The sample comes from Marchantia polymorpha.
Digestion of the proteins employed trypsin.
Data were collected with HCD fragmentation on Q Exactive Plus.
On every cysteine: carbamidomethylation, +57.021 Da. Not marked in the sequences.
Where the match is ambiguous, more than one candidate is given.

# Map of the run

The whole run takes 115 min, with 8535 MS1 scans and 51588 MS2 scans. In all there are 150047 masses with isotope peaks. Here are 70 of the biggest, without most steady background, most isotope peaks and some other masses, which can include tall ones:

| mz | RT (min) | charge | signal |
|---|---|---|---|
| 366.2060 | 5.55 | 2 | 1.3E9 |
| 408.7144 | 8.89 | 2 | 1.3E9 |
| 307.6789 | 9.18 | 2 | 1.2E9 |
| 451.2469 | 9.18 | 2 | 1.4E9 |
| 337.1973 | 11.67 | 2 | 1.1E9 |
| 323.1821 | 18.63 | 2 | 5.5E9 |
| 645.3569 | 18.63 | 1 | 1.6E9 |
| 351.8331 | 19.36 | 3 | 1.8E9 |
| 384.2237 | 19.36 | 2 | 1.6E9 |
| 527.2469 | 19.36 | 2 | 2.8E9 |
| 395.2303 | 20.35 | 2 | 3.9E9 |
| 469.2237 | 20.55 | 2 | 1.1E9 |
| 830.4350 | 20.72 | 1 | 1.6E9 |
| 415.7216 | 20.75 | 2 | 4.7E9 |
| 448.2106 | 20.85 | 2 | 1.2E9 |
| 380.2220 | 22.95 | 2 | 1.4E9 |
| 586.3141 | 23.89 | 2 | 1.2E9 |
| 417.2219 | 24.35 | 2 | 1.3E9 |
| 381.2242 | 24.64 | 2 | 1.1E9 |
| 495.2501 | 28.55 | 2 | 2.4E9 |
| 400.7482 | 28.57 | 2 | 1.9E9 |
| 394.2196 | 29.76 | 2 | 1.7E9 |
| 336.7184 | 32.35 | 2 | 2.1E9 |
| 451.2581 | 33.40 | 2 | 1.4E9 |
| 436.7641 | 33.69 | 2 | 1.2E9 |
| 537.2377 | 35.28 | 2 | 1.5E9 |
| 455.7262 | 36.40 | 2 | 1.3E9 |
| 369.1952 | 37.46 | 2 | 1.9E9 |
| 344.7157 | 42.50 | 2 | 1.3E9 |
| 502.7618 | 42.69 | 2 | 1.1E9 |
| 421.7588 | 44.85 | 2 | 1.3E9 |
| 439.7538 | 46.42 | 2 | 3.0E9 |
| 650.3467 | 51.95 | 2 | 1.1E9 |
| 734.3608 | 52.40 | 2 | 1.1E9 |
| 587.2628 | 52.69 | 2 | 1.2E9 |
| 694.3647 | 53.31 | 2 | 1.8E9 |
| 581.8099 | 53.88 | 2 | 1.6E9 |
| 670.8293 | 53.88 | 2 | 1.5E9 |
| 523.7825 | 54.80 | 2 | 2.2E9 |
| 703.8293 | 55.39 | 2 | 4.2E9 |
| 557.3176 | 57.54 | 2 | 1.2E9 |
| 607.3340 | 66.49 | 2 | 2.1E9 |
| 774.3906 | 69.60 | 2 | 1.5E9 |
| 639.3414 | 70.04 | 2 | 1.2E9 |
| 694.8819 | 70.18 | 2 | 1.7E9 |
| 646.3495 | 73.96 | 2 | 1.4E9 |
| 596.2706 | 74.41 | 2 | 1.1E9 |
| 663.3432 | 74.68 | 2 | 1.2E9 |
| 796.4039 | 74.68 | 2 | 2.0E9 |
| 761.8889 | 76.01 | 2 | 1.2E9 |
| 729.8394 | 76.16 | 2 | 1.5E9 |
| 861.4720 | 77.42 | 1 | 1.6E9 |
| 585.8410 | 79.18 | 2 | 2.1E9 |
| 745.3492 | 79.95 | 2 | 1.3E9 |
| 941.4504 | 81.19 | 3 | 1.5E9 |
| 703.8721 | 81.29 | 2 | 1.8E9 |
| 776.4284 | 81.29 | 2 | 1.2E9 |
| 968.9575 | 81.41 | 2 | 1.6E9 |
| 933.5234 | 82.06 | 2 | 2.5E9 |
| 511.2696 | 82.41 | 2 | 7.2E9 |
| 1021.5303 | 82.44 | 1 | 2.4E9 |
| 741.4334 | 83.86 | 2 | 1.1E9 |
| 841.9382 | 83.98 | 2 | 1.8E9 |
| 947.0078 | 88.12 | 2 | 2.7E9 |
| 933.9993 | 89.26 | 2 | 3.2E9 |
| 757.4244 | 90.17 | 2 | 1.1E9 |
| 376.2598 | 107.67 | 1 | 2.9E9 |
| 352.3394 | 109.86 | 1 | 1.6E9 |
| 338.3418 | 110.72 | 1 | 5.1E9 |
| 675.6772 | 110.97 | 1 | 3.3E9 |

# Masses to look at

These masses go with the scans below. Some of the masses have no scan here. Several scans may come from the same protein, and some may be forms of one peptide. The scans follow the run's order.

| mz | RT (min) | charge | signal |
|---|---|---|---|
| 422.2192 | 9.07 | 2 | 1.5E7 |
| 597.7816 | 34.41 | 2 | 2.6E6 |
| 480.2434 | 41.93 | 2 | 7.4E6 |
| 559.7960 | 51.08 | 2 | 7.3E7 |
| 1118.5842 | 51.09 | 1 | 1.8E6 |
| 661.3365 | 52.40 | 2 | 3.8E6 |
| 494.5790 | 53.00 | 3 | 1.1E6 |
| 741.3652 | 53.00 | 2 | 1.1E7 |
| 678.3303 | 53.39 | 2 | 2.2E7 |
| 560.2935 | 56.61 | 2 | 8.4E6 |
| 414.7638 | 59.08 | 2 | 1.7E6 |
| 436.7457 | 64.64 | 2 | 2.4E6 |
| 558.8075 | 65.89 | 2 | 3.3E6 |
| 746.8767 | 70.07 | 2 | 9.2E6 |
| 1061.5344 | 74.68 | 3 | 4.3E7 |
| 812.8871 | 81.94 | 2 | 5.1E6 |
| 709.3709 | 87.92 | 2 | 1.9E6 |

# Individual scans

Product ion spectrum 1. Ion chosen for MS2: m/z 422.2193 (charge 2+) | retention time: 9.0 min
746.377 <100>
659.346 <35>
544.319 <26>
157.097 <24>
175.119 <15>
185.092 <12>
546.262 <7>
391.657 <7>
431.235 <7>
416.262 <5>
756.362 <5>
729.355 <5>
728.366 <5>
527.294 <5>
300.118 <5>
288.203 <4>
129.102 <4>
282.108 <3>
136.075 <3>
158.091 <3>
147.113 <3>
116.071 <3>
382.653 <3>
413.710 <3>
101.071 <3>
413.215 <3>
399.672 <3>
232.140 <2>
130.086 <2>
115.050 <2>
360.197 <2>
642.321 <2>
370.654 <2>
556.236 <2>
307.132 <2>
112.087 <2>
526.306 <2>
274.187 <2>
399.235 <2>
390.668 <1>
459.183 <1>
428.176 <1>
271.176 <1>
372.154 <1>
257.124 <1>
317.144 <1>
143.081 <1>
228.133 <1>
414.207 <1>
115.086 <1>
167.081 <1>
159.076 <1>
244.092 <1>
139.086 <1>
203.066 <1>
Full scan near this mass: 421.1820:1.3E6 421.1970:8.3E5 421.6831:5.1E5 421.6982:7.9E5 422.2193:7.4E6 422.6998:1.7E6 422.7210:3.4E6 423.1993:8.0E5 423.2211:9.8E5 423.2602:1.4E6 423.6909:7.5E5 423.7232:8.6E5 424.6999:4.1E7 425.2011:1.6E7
ID: PSDQQLR
Estimated confidence: very strong
Not ruled out: nothing close
Fragment ions:
175.12	y1
288.20	y2
416.26	y3
544.32	y4
659.35	y5
746.38	y6
185.09	b2
300.12	b3
428.18	b4
556.24	b5
158.09	y1-NH3
271.18	y2-NH3
399.24	y3-NH3
526.31	y4-H2O
527.29	y4-NH3
642.32	y5-NH3
728.37	y6-H2O
729.36	y6-NH3
167.08	b2-H2O
282.11	b3-H2O
157.10	a2
413.22	precursor-H2O^2+
413.71	precursor-NH3^2+
203.07	int SD
244.09	int DQ
257.12	int QQ
372.15	int DQQ
459.18	int SDQQ
101.07	imm. Q
112.09	imm. R-NH3

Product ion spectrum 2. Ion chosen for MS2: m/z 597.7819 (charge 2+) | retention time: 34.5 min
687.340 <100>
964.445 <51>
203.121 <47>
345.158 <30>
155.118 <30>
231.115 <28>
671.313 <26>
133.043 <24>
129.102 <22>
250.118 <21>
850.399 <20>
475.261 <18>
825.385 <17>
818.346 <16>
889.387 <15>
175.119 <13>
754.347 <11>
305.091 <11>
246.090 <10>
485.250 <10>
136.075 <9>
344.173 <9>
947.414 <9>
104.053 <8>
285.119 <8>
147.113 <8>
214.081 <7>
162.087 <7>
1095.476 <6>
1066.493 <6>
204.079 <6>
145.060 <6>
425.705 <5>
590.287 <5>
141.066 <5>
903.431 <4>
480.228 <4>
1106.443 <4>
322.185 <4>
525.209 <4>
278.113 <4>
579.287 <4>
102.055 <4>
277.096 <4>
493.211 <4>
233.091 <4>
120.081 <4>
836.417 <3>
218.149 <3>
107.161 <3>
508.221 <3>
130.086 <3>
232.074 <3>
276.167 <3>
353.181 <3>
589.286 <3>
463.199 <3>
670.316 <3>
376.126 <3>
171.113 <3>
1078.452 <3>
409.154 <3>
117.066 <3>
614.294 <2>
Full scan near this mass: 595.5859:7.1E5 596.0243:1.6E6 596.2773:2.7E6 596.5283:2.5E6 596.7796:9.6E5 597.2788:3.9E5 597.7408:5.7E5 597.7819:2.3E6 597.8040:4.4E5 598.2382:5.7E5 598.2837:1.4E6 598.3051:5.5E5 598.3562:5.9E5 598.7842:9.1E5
ID: VMNYPDQATR
Estimated confidence: very strong
Not ruled out: nothing close
Fragment ions:
175.12	y1
276.17	y2
475.26	y4
590.29	y5
687.34	y6
344.17	y6^2+
850.40	y7
425.71	y7^2+
964.45	y8
1095.48	y9
231.12	b2
345.16	b3
508.22	b4
670.32	y6-NH3
947.41	y8-NH3
1078.45	y9-NH3
203.12	a2
480.23	a4
246.09	int MN
250.12	int NY-CO
278.11	int NY
409.15	int MNY
104.05	imm. M
136.08	imm. Y

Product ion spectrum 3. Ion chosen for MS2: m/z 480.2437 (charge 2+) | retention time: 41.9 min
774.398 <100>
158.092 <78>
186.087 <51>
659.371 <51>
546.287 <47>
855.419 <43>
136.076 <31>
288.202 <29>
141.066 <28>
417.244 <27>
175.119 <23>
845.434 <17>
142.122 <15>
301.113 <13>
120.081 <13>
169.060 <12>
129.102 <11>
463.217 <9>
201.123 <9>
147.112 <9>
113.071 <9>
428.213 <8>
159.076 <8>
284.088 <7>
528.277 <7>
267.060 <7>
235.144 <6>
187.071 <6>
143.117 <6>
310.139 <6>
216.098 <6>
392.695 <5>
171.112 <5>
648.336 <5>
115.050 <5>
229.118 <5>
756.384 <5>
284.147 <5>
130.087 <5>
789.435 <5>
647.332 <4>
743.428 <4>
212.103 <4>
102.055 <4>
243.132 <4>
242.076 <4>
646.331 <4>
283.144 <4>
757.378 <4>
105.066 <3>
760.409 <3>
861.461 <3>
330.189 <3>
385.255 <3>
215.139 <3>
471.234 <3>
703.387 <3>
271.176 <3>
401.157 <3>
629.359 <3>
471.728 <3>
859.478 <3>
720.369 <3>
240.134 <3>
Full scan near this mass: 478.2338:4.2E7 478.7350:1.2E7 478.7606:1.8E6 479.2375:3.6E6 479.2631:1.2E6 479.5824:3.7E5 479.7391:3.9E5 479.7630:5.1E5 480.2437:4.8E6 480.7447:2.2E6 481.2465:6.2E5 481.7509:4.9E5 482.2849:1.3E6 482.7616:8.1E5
ID: NADLEELR
Estimated confidence: very strong
Not ruled out: nothing close
Fragment ions:
175.12	y1
288.20	y2
417.24	y3
546.29	y4
659.37	y5
330.19	y5^2+
774.40	y6
845.43	y7
186.09	b2
301.11	b3
271.18	y2-NH3
528.28	y4-H2O
756.38	y6-H2O
757.38	y6-NH3
169.06	b2-NH3
284.09	b3-NH3
158.09	a2
471.23	precursor-H2O^2+
471.73	precursor-NH3^2+
159.08	int AD-CO
187.07	int AD
201.12	int DL-CO
215.14	int LE-CO
229.12	int DL
243.13	int LE
102.06	imm. E

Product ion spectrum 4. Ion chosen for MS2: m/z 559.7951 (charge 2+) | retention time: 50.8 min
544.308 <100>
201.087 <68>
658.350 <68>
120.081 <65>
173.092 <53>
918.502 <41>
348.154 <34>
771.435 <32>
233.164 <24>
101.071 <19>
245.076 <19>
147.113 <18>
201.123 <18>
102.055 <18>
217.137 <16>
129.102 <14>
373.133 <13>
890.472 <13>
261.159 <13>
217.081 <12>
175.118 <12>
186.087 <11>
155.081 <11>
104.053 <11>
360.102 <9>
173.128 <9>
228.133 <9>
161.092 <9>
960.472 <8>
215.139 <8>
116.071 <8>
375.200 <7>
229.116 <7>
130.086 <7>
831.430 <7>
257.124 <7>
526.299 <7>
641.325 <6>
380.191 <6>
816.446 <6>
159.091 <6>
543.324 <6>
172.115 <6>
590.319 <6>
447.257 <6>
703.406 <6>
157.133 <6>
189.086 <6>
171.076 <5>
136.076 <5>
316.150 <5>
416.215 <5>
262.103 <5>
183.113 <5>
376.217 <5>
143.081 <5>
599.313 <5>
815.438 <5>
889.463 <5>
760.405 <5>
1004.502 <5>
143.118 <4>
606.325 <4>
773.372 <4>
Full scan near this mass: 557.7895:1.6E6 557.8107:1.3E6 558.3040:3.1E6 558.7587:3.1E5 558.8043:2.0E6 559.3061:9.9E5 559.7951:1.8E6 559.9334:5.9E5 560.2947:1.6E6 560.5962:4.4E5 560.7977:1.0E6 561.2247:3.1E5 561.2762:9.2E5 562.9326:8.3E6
ID: AEFLNPGGSVK
Estimated confidence: very strong
Not ruled out: nothing close
Fragment ions:
147.11	y1
447.26	y5
544.31	y6
658.35	y7
771.44	y8
918.50	y9
201.09	b2
348.15	b3
129.10	y1-H2O
130.09	y1-NH3
526.30	y6-H2O
641.33	y7-NH3
173.09	a2
155.08	int PG
228.13	int LN
233.16	int FL-CO
261.16	int FL
375.20	int FLN
102.06	imm. E
120.08	imm. F

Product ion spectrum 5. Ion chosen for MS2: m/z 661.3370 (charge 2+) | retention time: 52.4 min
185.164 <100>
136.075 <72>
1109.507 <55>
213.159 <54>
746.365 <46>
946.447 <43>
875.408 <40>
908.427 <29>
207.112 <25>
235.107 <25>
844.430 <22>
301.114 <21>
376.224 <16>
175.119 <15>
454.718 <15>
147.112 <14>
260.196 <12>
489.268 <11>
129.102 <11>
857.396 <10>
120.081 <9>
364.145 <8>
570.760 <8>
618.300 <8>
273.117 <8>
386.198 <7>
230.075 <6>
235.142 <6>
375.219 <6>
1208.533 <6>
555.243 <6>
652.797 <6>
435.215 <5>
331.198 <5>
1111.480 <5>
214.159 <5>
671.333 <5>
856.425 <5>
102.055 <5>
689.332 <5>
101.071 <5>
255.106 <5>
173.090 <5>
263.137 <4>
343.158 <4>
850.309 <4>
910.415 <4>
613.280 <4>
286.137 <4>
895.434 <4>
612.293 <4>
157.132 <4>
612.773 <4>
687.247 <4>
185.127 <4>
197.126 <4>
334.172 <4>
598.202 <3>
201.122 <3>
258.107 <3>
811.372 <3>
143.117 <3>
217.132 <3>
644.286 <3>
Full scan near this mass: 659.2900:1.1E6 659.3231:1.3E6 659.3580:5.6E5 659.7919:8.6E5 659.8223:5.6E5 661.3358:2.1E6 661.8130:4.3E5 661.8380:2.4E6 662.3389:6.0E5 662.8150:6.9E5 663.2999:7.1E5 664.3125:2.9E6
ID: LVYAEGAENDLK
Estimated confidence: very strong
Not ruled out: nothing close
Fragment ions:
147.11	y1
260.20	y2
375.22	y3
489.27	y4
746.37	y7
875.41	y8
946.45	y9
1109.51	y10
213.16	b2
376.22	b3
129.10	y1-H2O
671.33	y6-H2O
857.40	y8-H2O
185.16	a2
207.11	int YA-CO
230.08	int ND
235.11	int YA
235.14	int VY-CO
258.11	int AEG
263.14	int VY
334.17	int VYA
343.16	int NDL
102.06	imm. E
136.08	imm. Y

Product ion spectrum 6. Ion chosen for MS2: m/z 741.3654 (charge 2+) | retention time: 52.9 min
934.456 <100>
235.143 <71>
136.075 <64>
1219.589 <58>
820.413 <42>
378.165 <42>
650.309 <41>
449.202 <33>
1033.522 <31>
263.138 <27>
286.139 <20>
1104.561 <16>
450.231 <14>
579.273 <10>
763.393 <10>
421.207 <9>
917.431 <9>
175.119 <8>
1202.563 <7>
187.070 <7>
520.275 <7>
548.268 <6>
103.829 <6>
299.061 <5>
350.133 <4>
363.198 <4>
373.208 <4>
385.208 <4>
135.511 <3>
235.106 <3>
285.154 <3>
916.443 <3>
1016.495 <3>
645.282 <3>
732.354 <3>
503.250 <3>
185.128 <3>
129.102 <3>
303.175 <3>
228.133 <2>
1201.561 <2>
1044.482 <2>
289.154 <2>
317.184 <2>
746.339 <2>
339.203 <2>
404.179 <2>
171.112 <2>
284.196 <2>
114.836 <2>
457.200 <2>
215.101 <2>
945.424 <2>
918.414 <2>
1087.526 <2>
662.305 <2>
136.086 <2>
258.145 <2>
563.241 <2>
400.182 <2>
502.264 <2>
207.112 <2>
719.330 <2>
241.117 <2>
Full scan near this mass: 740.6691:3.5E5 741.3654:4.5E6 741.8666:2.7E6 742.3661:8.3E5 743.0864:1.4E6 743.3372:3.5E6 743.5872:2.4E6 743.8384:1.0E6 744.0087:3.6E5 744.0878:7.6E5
ID: YVDAVNGIAESSTR
Estimated confidence: very strong
Not ruled out: nothing close
Fragment ions:
175.12	y1
363.20	y3
450.23	y4
579.27	y5
650.31	y6
763.39	y7
820.41	y8
934.46	y9
1033.52	y10
1104.56	y11
1219.59	y12
263.14	b2
378.17	b3
449.20	b4
548.27	b5
719.33	b7
916.44	y9-H2O
917.43	y9-NH3
1016.50	y10-NH3
1087.53	y11-NH3
1202.56	y12-NH3
645.28	b6-NH3
235.14	a2
421.21	a4
520.28	a5
732.35	precursor-H2O^2+
171.11	int AV
185.13	int IA
187.07	int DA
215.10	int VD
285.15	int AVN
286.14	int VDA
385.21	int VDAV
400.18	int DAVN
136.08	imm. Y

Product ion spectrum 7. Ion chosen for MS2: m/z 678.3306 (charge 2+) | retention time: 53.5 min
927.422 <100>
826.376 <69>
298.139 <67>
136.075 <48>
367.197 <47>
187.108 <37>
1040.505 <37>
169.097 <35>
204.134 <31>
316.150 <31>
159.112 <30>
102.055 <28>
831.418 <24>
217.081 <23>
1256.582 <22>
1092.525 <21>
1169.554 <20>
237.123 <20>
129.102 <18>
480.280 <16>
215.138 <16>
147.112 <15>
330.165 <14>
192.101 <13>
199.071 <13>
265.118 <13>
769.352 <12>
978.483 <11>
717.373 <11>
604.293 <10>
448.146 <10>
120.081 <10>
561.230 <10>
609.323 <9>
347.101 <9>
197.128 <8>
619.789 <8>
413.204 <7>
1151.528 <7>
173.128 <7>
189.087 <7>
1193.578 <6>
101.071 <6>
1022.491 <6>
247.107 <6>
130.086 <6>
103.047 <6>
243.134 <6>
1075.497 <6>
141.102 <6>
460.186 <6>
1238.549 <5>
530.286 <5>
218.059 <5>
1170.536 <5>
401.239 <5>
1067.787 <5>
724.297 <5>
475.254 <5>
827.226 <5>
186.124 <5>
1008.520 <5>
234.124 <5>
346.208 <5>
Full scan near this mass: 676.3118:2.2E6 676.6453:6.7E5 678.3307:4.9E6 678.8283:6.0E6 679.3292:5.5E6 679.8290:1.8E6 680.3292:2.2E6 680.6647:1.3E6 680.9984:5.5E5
ID: VSELTGCEIYGK
Estimated confidence: very strong
Not ruled out: nothing close
Fragment ions:
147.11	y1
204.13	y2
367.20	y3
480.28	y4
609.32	y5
769.35	y6
826.38	y7
927.42	y8
1040.51	y9
1169.55	y10
1256.58	y11
187.11	b2
316.15	b3
530.29	b5
129.10	y1-H2O
130.09	y1-NH3
186.12	y2-H2O
1022.49	y9-H2O
1151.53	y10-H2O
619.79	y11-H2O^2+
169.10	b2-H2O
298.14	b3-H2O
159.11	a2
189.09	int SE-CO
197.13	int LT-H2O
199.07	int SE-H2O
215.14	int LT
217.08	int SE
218.06	int GC
243.13	int EL
330.17	int SEL
347.10	int GCE
448.15	int TGCE
460.19	int GCEI
102.06	imm. E
136.08	imm. Y

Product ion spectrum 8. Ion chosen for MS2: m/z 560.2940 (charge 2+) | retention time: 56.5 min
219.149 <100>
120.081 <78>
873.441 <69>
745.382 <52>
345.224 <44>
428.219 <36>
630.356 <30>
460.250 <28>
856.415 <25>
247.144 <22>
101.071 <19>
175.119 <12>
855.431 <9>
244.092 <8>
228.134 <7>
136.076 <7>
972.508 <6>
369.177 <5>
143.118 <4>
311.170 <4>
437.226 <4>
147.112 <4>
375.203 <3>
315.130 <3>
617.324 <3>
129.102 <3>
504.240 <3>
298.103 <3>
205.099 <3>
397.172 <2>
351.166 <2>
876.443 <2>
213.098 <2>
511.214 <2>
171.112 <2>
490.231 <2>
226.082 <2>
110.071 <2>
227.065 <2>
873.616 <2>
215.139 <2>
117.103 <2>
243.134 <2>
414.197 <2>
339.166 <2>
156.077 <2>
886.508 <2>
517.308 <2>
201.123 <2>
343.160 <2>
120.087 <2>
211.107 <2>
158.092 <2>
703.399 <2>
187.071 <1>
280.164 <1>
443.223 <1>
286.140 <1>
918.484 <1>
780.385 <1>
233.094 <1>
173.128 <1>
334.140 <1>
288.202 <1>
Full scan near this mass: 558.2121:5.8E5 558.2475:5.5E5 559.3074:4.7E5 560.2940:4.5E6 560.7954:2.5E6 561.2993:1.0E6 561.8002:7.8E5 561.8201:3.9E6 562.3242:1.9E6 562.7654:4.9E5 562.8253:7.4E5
ID: FVQDAVDGLR
Estimated confidence: very strong
Not ruled out: nothing close
Fragment ions:
175.12	y1
288.20	y2
345.22	y3
460.25	y4
280.16	y5^2+
630.36	y6
745.38	y7
873.44	y8
437.23	y8^2+
972.51	y9
247.14	b2
375.20	b3
490.23	b4
158.09	y1-NH3
443.22	y4-NH3
855.43	y8-H2O
856.42	y8-NH3
428.22	y8-H2O^2+
219.15	a2
143.12	int AV-CO
171.11	int AV
187.07	int DA
228.13	int VQ
244.09	int QD
286.14	int DAV
315.13	int QDA
343.16	int VQD
414.20	int VQDA
101.07	imm. Q
120.08	imm. F

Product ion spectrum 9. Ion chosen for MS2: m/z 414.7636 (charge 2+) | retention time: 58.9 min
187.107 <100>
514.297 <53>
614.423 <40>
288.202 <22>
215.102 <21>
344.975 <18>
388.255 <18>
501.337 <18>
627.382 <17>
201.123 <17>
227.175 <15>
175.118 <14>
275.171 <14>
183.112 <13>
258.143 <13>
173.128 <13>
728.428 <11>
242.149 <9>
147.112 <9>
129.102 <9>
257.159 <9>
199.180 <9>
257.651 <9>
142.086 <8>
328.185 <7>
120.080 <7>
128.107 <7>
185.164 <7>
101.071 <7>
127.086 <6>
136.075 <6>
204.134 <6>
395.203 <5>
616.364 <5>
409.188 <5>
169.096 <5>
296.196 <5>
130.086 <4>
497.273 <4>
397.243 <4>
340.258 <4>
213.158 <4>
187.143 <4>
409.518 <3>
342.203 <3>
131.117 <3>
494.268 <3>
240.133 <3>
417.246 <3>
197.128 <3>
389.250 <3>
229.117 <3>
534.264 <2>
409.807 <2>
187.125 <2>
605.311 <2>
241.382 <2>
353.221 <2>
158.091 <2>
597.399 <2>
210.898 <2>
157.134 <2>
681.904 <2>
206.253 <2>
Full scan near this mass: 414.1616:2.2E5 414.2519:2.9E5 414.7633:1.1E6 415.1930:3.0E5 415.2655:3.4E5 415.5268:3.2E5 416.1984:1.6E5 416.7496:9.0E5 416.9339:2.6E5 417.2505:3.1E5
ID: DVLLLQK
Estimated confidence: moderate
Not ruled out: nothing close
Fragment ions:
147.11	y1
275.17	y2
388.26	y3
501.34	y4
614.42	y5
215.10	b2
328.19	b3
129.10	y1-H2O
130.09	y1-NH3
257.16	y2-H2O
258.14	y2-NH3
597.40	y5-NH3
187.11	a2
340.26	int LLL
101.07	imm. Q

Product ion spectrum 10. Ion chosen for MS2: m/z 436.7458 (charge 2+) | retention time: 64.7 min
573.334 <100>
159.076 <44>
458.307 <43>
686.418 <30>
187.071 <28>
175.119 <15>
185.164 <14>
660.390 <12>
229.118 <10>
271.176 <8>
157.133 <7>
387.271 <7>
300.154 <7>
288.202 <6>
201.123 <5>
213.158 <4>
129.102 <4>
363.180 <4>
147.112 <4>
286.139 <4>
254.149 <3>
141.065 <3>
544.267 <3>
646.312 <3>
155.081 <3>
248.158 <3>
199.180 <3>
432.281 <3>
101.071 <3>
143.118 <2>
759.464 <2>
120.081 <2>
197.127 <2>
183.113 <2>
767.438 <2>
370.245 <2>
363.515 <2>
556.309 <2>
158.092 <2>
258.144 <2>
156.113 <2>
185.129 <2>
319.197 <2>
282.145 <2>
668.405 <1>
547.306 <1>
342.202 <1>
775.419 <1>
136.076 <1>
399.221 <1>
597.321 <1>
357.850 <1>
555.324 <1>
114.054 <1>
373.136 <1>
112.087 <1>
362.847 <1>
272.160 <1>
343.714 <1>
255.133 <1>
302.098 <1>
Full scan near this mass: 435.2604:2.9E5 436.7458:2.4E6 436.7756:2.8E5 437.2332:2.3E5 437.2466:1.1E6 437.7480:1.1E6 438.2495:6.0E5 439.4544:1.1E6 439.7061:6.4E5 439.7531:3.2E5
ID: DAIDAVLR
Estimated confidence: very strong
Not ruled out: nothing close
Fragment ions:
175.12	y1
288.20	y2
387.27	y3
458.31	y4
573.33	y5
686.42	y6
343.71	y6^2+
187.07	b2
300.15	b3
158.09	y1-NH3
271.18	y2-NH3
370.25	y3-NH3
555.32	y5-H2O
556.31	y5-NH3
668.41	y6-H2O
282.15	b3-H2O
159.08	a2
272.16	a3
157.13	int AI-CO
185.13	int AI
185.16	int VL-CO
201.12	int ID-CO
213.16	int VL
229.12	int ID
286.14	int DAV
399.22	int IDAV
112.09	imm. R-NH3

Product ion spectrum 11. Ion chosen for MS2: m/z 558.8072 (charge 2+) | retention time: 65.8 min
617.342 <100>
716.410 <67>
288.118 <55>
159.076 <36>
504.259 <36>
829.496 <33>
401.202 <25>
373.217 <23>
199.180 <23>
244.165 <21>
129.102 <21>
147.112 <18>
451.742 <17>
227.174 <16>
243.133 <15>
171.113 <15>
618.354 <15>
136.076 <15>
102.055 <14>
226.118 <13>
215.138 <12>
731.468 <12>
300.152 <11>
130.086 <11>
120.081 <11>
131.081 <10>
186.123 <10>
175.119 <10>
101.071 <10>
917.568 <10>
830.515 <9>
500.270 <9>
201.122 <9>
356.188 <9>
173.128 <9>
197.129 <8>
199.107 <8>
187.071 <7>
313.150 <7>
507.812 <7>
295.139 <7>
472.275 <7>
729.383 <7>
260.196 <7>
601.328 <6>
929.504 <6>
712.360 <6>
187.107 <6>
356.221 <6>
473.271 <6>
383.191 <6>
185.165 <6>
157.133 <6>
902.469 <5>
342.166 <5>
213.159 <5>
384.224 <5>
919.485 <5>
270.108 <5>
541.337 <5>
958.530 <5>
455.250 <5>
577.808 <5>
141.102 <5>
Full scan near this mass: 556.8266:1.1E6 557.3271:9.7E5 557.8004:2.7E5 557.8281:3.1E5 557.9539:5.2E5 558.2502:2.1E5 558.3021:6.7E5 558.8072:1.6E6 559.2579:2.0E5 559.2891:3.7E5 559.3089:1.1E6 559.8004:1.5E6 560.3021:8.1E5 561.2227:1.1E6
ID: TGELVIMPTR
Estimated confidence: very strong
Not ruled out: nothing close
Fragment ions:
175.12	y1
373.22	y3
504.26	y4
617.34	y5
716.41	y6
829.50	y7
958.53	y8
159.08	b2
288.12	b3
401.20	b4
500.27	b5
356.19	y3-NH3
270.11	b3-H2O
383.19	b4-H2O
131.08	a2
472.28	a5
171.11	int PT-CO
185.17	int LV-CO
187.07	int GE
199.11	int PT
213.16	int LV
215.14	int EL-CO
243.13	int EL
300.15	int GEL
102.06	imm. E

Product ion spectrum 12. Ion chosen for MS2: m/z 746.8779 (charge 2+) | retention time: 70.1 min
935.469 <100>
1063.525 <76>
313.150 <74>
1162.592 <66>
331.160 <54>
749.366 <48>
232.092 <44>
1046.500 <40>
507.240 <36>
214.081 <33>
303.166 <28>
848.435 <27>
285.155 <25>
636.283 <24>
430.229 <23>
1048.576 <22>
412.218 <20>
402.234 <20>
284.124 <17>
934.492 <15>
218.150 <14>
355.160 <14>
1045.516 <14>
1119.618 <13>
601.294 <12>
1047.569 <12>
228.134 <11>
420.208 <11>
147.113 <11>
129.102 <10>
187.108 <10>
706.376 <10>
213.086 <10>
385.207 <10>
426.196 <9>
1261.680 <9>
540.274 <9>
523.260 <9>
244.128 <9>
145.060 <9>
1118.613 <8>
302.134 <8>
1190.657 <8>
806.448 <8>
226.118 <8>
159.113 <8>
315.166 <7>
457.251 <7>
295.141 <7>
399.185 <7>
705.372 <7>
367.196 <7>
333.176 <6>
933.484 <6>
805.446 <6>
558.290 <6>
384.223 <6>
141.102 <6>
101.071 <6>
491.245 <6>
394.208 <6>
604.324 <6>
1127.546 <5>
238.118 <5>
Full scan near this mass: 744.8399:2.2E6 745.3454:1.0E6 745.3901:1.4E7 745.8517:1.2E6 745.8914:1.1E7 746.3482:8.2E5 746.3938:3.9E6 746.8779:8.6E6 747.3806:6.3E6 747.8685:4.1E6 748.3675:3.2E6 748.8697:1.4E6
ID: SGSVVQSVLESSDAK
Estimated confidence: very strong
Not ruled out: nothing close
Fragment ions:
147.11	y1
218.15	y2
333.18	y3
420.21	y4
507.24	y5
636.28	y6
749.37	y7
848.44	y8
935.47	y9
1063.53	y10
1162.59	y11
145.06	b2
232.09	b3
331.16	b4
430.23	b5
558.29	b6
129.10	y1-H2O
315.17	y3-H2O
1045.52	y10-H2O
1046.50	y10-NH3
523.26	y10-H2O^2+
214.08	b3-H2O
313.15	b4-H2O
412.22	b5-H2O
540.27	b6-H2O
303.17	a4
402.23	a5
159.11	int SV-CO
187.11	int SV
226.12	int GSV-H2O
228.13	int VQ
244.13	int GSV
101.07	imm. Q
Another precursor seems to contribute: ETAAALEVTLQESK/2 at m/z 745.39, with b3 302.13, y4 491.25, y6 705.37, y8 933.48

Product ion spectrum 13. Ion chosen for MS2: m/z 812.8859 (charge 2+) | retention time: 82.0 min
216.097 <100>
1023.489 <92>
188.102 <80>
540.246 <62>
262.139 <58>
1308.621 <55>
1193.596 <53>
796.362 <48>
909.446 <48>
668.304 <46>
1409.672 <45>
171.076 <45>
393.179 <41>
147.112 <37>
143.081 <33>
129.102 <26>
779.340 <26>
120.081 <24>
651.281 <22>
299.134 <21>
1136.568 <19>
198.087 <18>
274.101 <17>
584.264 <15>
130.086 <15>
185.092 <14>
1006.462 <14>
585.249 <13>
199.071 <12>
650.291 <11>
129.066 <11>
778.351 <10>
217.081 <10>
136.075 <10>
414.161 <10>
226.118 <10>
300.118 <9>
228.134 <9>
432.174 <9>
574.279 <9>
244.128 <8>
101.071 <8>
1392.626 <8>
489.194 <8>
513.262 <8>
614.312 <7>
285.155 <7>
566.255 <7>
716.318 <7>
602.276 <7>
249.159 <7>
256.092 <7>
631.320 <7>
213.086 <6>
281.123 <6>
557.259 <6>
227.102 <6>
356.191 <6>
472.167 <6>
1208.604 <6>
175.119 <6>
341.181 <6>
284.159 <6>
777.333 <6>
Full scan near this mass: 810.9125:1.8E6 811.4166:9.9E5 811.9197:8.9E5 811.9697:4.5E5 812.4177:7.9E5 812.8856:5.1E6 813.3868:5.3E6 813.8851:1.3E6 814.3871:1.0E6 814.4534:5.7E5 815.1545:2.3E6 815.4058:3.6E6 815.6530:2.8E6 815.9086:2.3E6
ID: NTTDGLNLQQFMDK
Estimated confidence: very strong
Not ruled out: nothing close
Fragment ions:
147.11	y1
262.14	y2
393.18	y3
540.25	y4
668.30	y5
796.36	y6
909.45	y7
1023.49	y8
1136.57	y9
1193.60	y10
1308.62	y11
1409.67	y12
216.10	b2
432.17	b4
489.19	b5
602.28	b6
716.32	b7
129.10	y1-H2O
130.09	y1-NH3
244.13	y2-H2O
650.29	y5-H2O
651.28	y5-NH3
778.35	y6-H2O
779.34	y6-NH3
1006.46	y8-NH3
198.09	b2-H2O
199.07	b2-NH3
299.13	b3-H2O
300.12	b3-NH3
414.16	b4-H2O
472.17	b5-NH3
584.26	b6-H2O
585.25	b6-NH3
188.10	a2
574.28	a6
217.08	int TD
228.13	int LN
256.09	int TDG-H2O
274.10	int TDG
285.16	int GLN
356.19	int NLQ
101.07	imm. Q
120.08	imm. F

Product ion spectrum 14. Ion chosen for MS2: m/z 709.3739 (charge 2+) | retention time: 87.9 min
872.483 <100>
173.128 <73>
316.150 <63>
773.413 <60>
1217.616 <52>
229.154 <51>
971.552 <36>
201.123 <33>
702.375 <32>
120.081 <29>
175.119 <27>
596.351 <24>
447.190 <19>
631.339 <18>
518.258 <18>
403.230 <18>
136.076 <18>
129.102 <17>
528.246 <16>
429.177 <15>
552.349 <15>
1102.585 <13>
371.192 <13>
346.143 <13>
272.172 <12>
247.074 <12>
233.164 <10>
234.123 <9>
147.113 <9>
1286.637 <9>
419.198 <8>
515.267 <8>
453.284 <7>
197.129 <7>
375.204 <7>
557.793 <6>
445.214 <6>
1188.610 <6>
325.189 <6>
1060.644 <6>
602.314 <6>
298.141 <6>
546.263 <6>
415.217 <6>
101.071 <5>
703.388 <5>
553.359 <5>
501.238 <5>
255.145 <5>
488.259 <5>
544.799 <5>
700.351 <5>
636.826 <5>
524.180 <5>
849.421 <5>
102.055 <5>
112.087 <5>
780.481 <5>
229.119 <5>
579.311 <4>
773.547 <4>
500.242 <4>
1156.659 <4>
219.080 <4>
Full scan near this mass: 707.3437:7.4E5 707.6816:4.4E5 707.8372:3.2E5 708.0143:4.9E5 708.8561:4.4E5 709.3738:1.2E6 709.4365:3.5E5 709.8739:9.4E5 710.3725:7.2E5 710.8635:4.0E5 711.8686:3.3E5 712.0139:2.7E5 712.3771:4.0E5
ID: TVDMVVAALDLDR
Estimated confidence: very strong
Not ruled out: nothing close
Fragment ions:
175.12	y1
403.23	y3
518.26	y4
631.34	y5
702.38	y6
773.41	y7
872.48	y8
971.55	y9
1102.59	y10
1217.62	y11
201.12	b2
316.15	b3
447.19	b4
546.26	b5
500.24	y4-H2O
298.14	b3-H2O
429.18	b4-H2O
528.25	b5-H2O
173.13	a2
419.20	a4
219.08	int DM-CO
229.12	int LD
247.07	int DM
346.14	int VDM
371.19	int AALD
112.09	imm. R-NH3

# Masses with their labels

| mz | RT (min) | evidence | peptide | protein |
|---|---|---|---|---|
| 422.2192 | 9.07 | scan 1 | PSDQQLR | PRAF |
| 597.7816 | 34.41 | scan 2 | VMNYPDQATR | PRAF |
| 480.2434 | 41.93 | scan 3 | NADLEELR | PRAF |
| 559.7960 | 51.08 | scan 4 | AEFLNPGGSVK | Cysteine synthase 1 (A0A176VQG0) |
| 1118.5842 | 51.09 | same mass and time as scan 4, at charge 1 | AEFLNPGGSVK | Cysteine synthase 1 (A0A176VQG0) |
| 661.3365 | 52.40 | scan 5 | LVYAEGAENDLK | NAD-dependent epimerase/dehydratase domain-containing protein (A0A176VLA7) |
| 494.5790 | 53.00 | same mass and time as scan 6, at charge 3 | YVDAVNGIAESSTR | PRAF |
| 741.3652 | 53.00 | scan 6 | YVDAVNGIAESSTR | PRAF |
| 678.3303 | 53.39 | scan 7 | VSELTGCEIYGK | Cysteine synthase 1 (A0A176VQG0) |
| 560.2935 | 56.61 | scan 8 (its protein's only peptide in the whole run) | FVQDAVDGLR | Threonylcarbamoyl-AMP synthase (A0AAF6BPD3) (rests on one peptide) |
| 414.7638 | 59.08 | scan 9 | DVLLLQK (uncertain) | - |
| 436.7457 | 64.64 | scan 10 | DAIDAVLR | NAD-dependent epimerase/dehydratase domain-containing protein (A0A176VLA7) |
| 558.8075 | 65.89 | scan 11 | TGELVIMPTR | Protein kinase domain-containing protein (A0AAF6BAL1) |
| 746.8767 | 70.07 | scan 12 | SGSVVQSVLESSDAK | PRAF |
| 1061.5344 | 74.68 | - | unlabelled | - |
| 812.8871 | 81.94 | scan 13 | NTTDGLNLQQFMDK | Protein kinase domain-containing protein (A0AAF6BAL1) |
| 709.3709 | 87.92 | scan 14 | TVDMVVAALDLDR | PRAF |

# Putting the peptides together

- Scans 1, 2, 3, 6, 12 and 14: 6 peptides of RAF-like serine/threonine-protein kinase PRAF (PRAF, A0A2R6XIK6). These scans cover residues 181-187, 289-302, 691-700, 1233-1260 and 1386-1393 of its 1680 residues.
- Scans 4 and 7: 2 peptides of Cysteine synthase 1 (AXG93_531s1150, A0A176VQG0). These scans cover residues 120-142 of its 458 residues.
- Scans 5 and 10: 2 peptides of NAD-dependent epimerase/dehydratase domain-containing protein (AXG93_154s2000, A0A176VLA7). These scans cover residues 191-202 and 263-270 of its 388 residues.
- Scans 11 and 13: 2 peptides of Protein kinase domain-containing protein (Mp_4g16690, A0AAF6BAL1). These scans cover residues 479-492 and 502-511 of its 550 residues.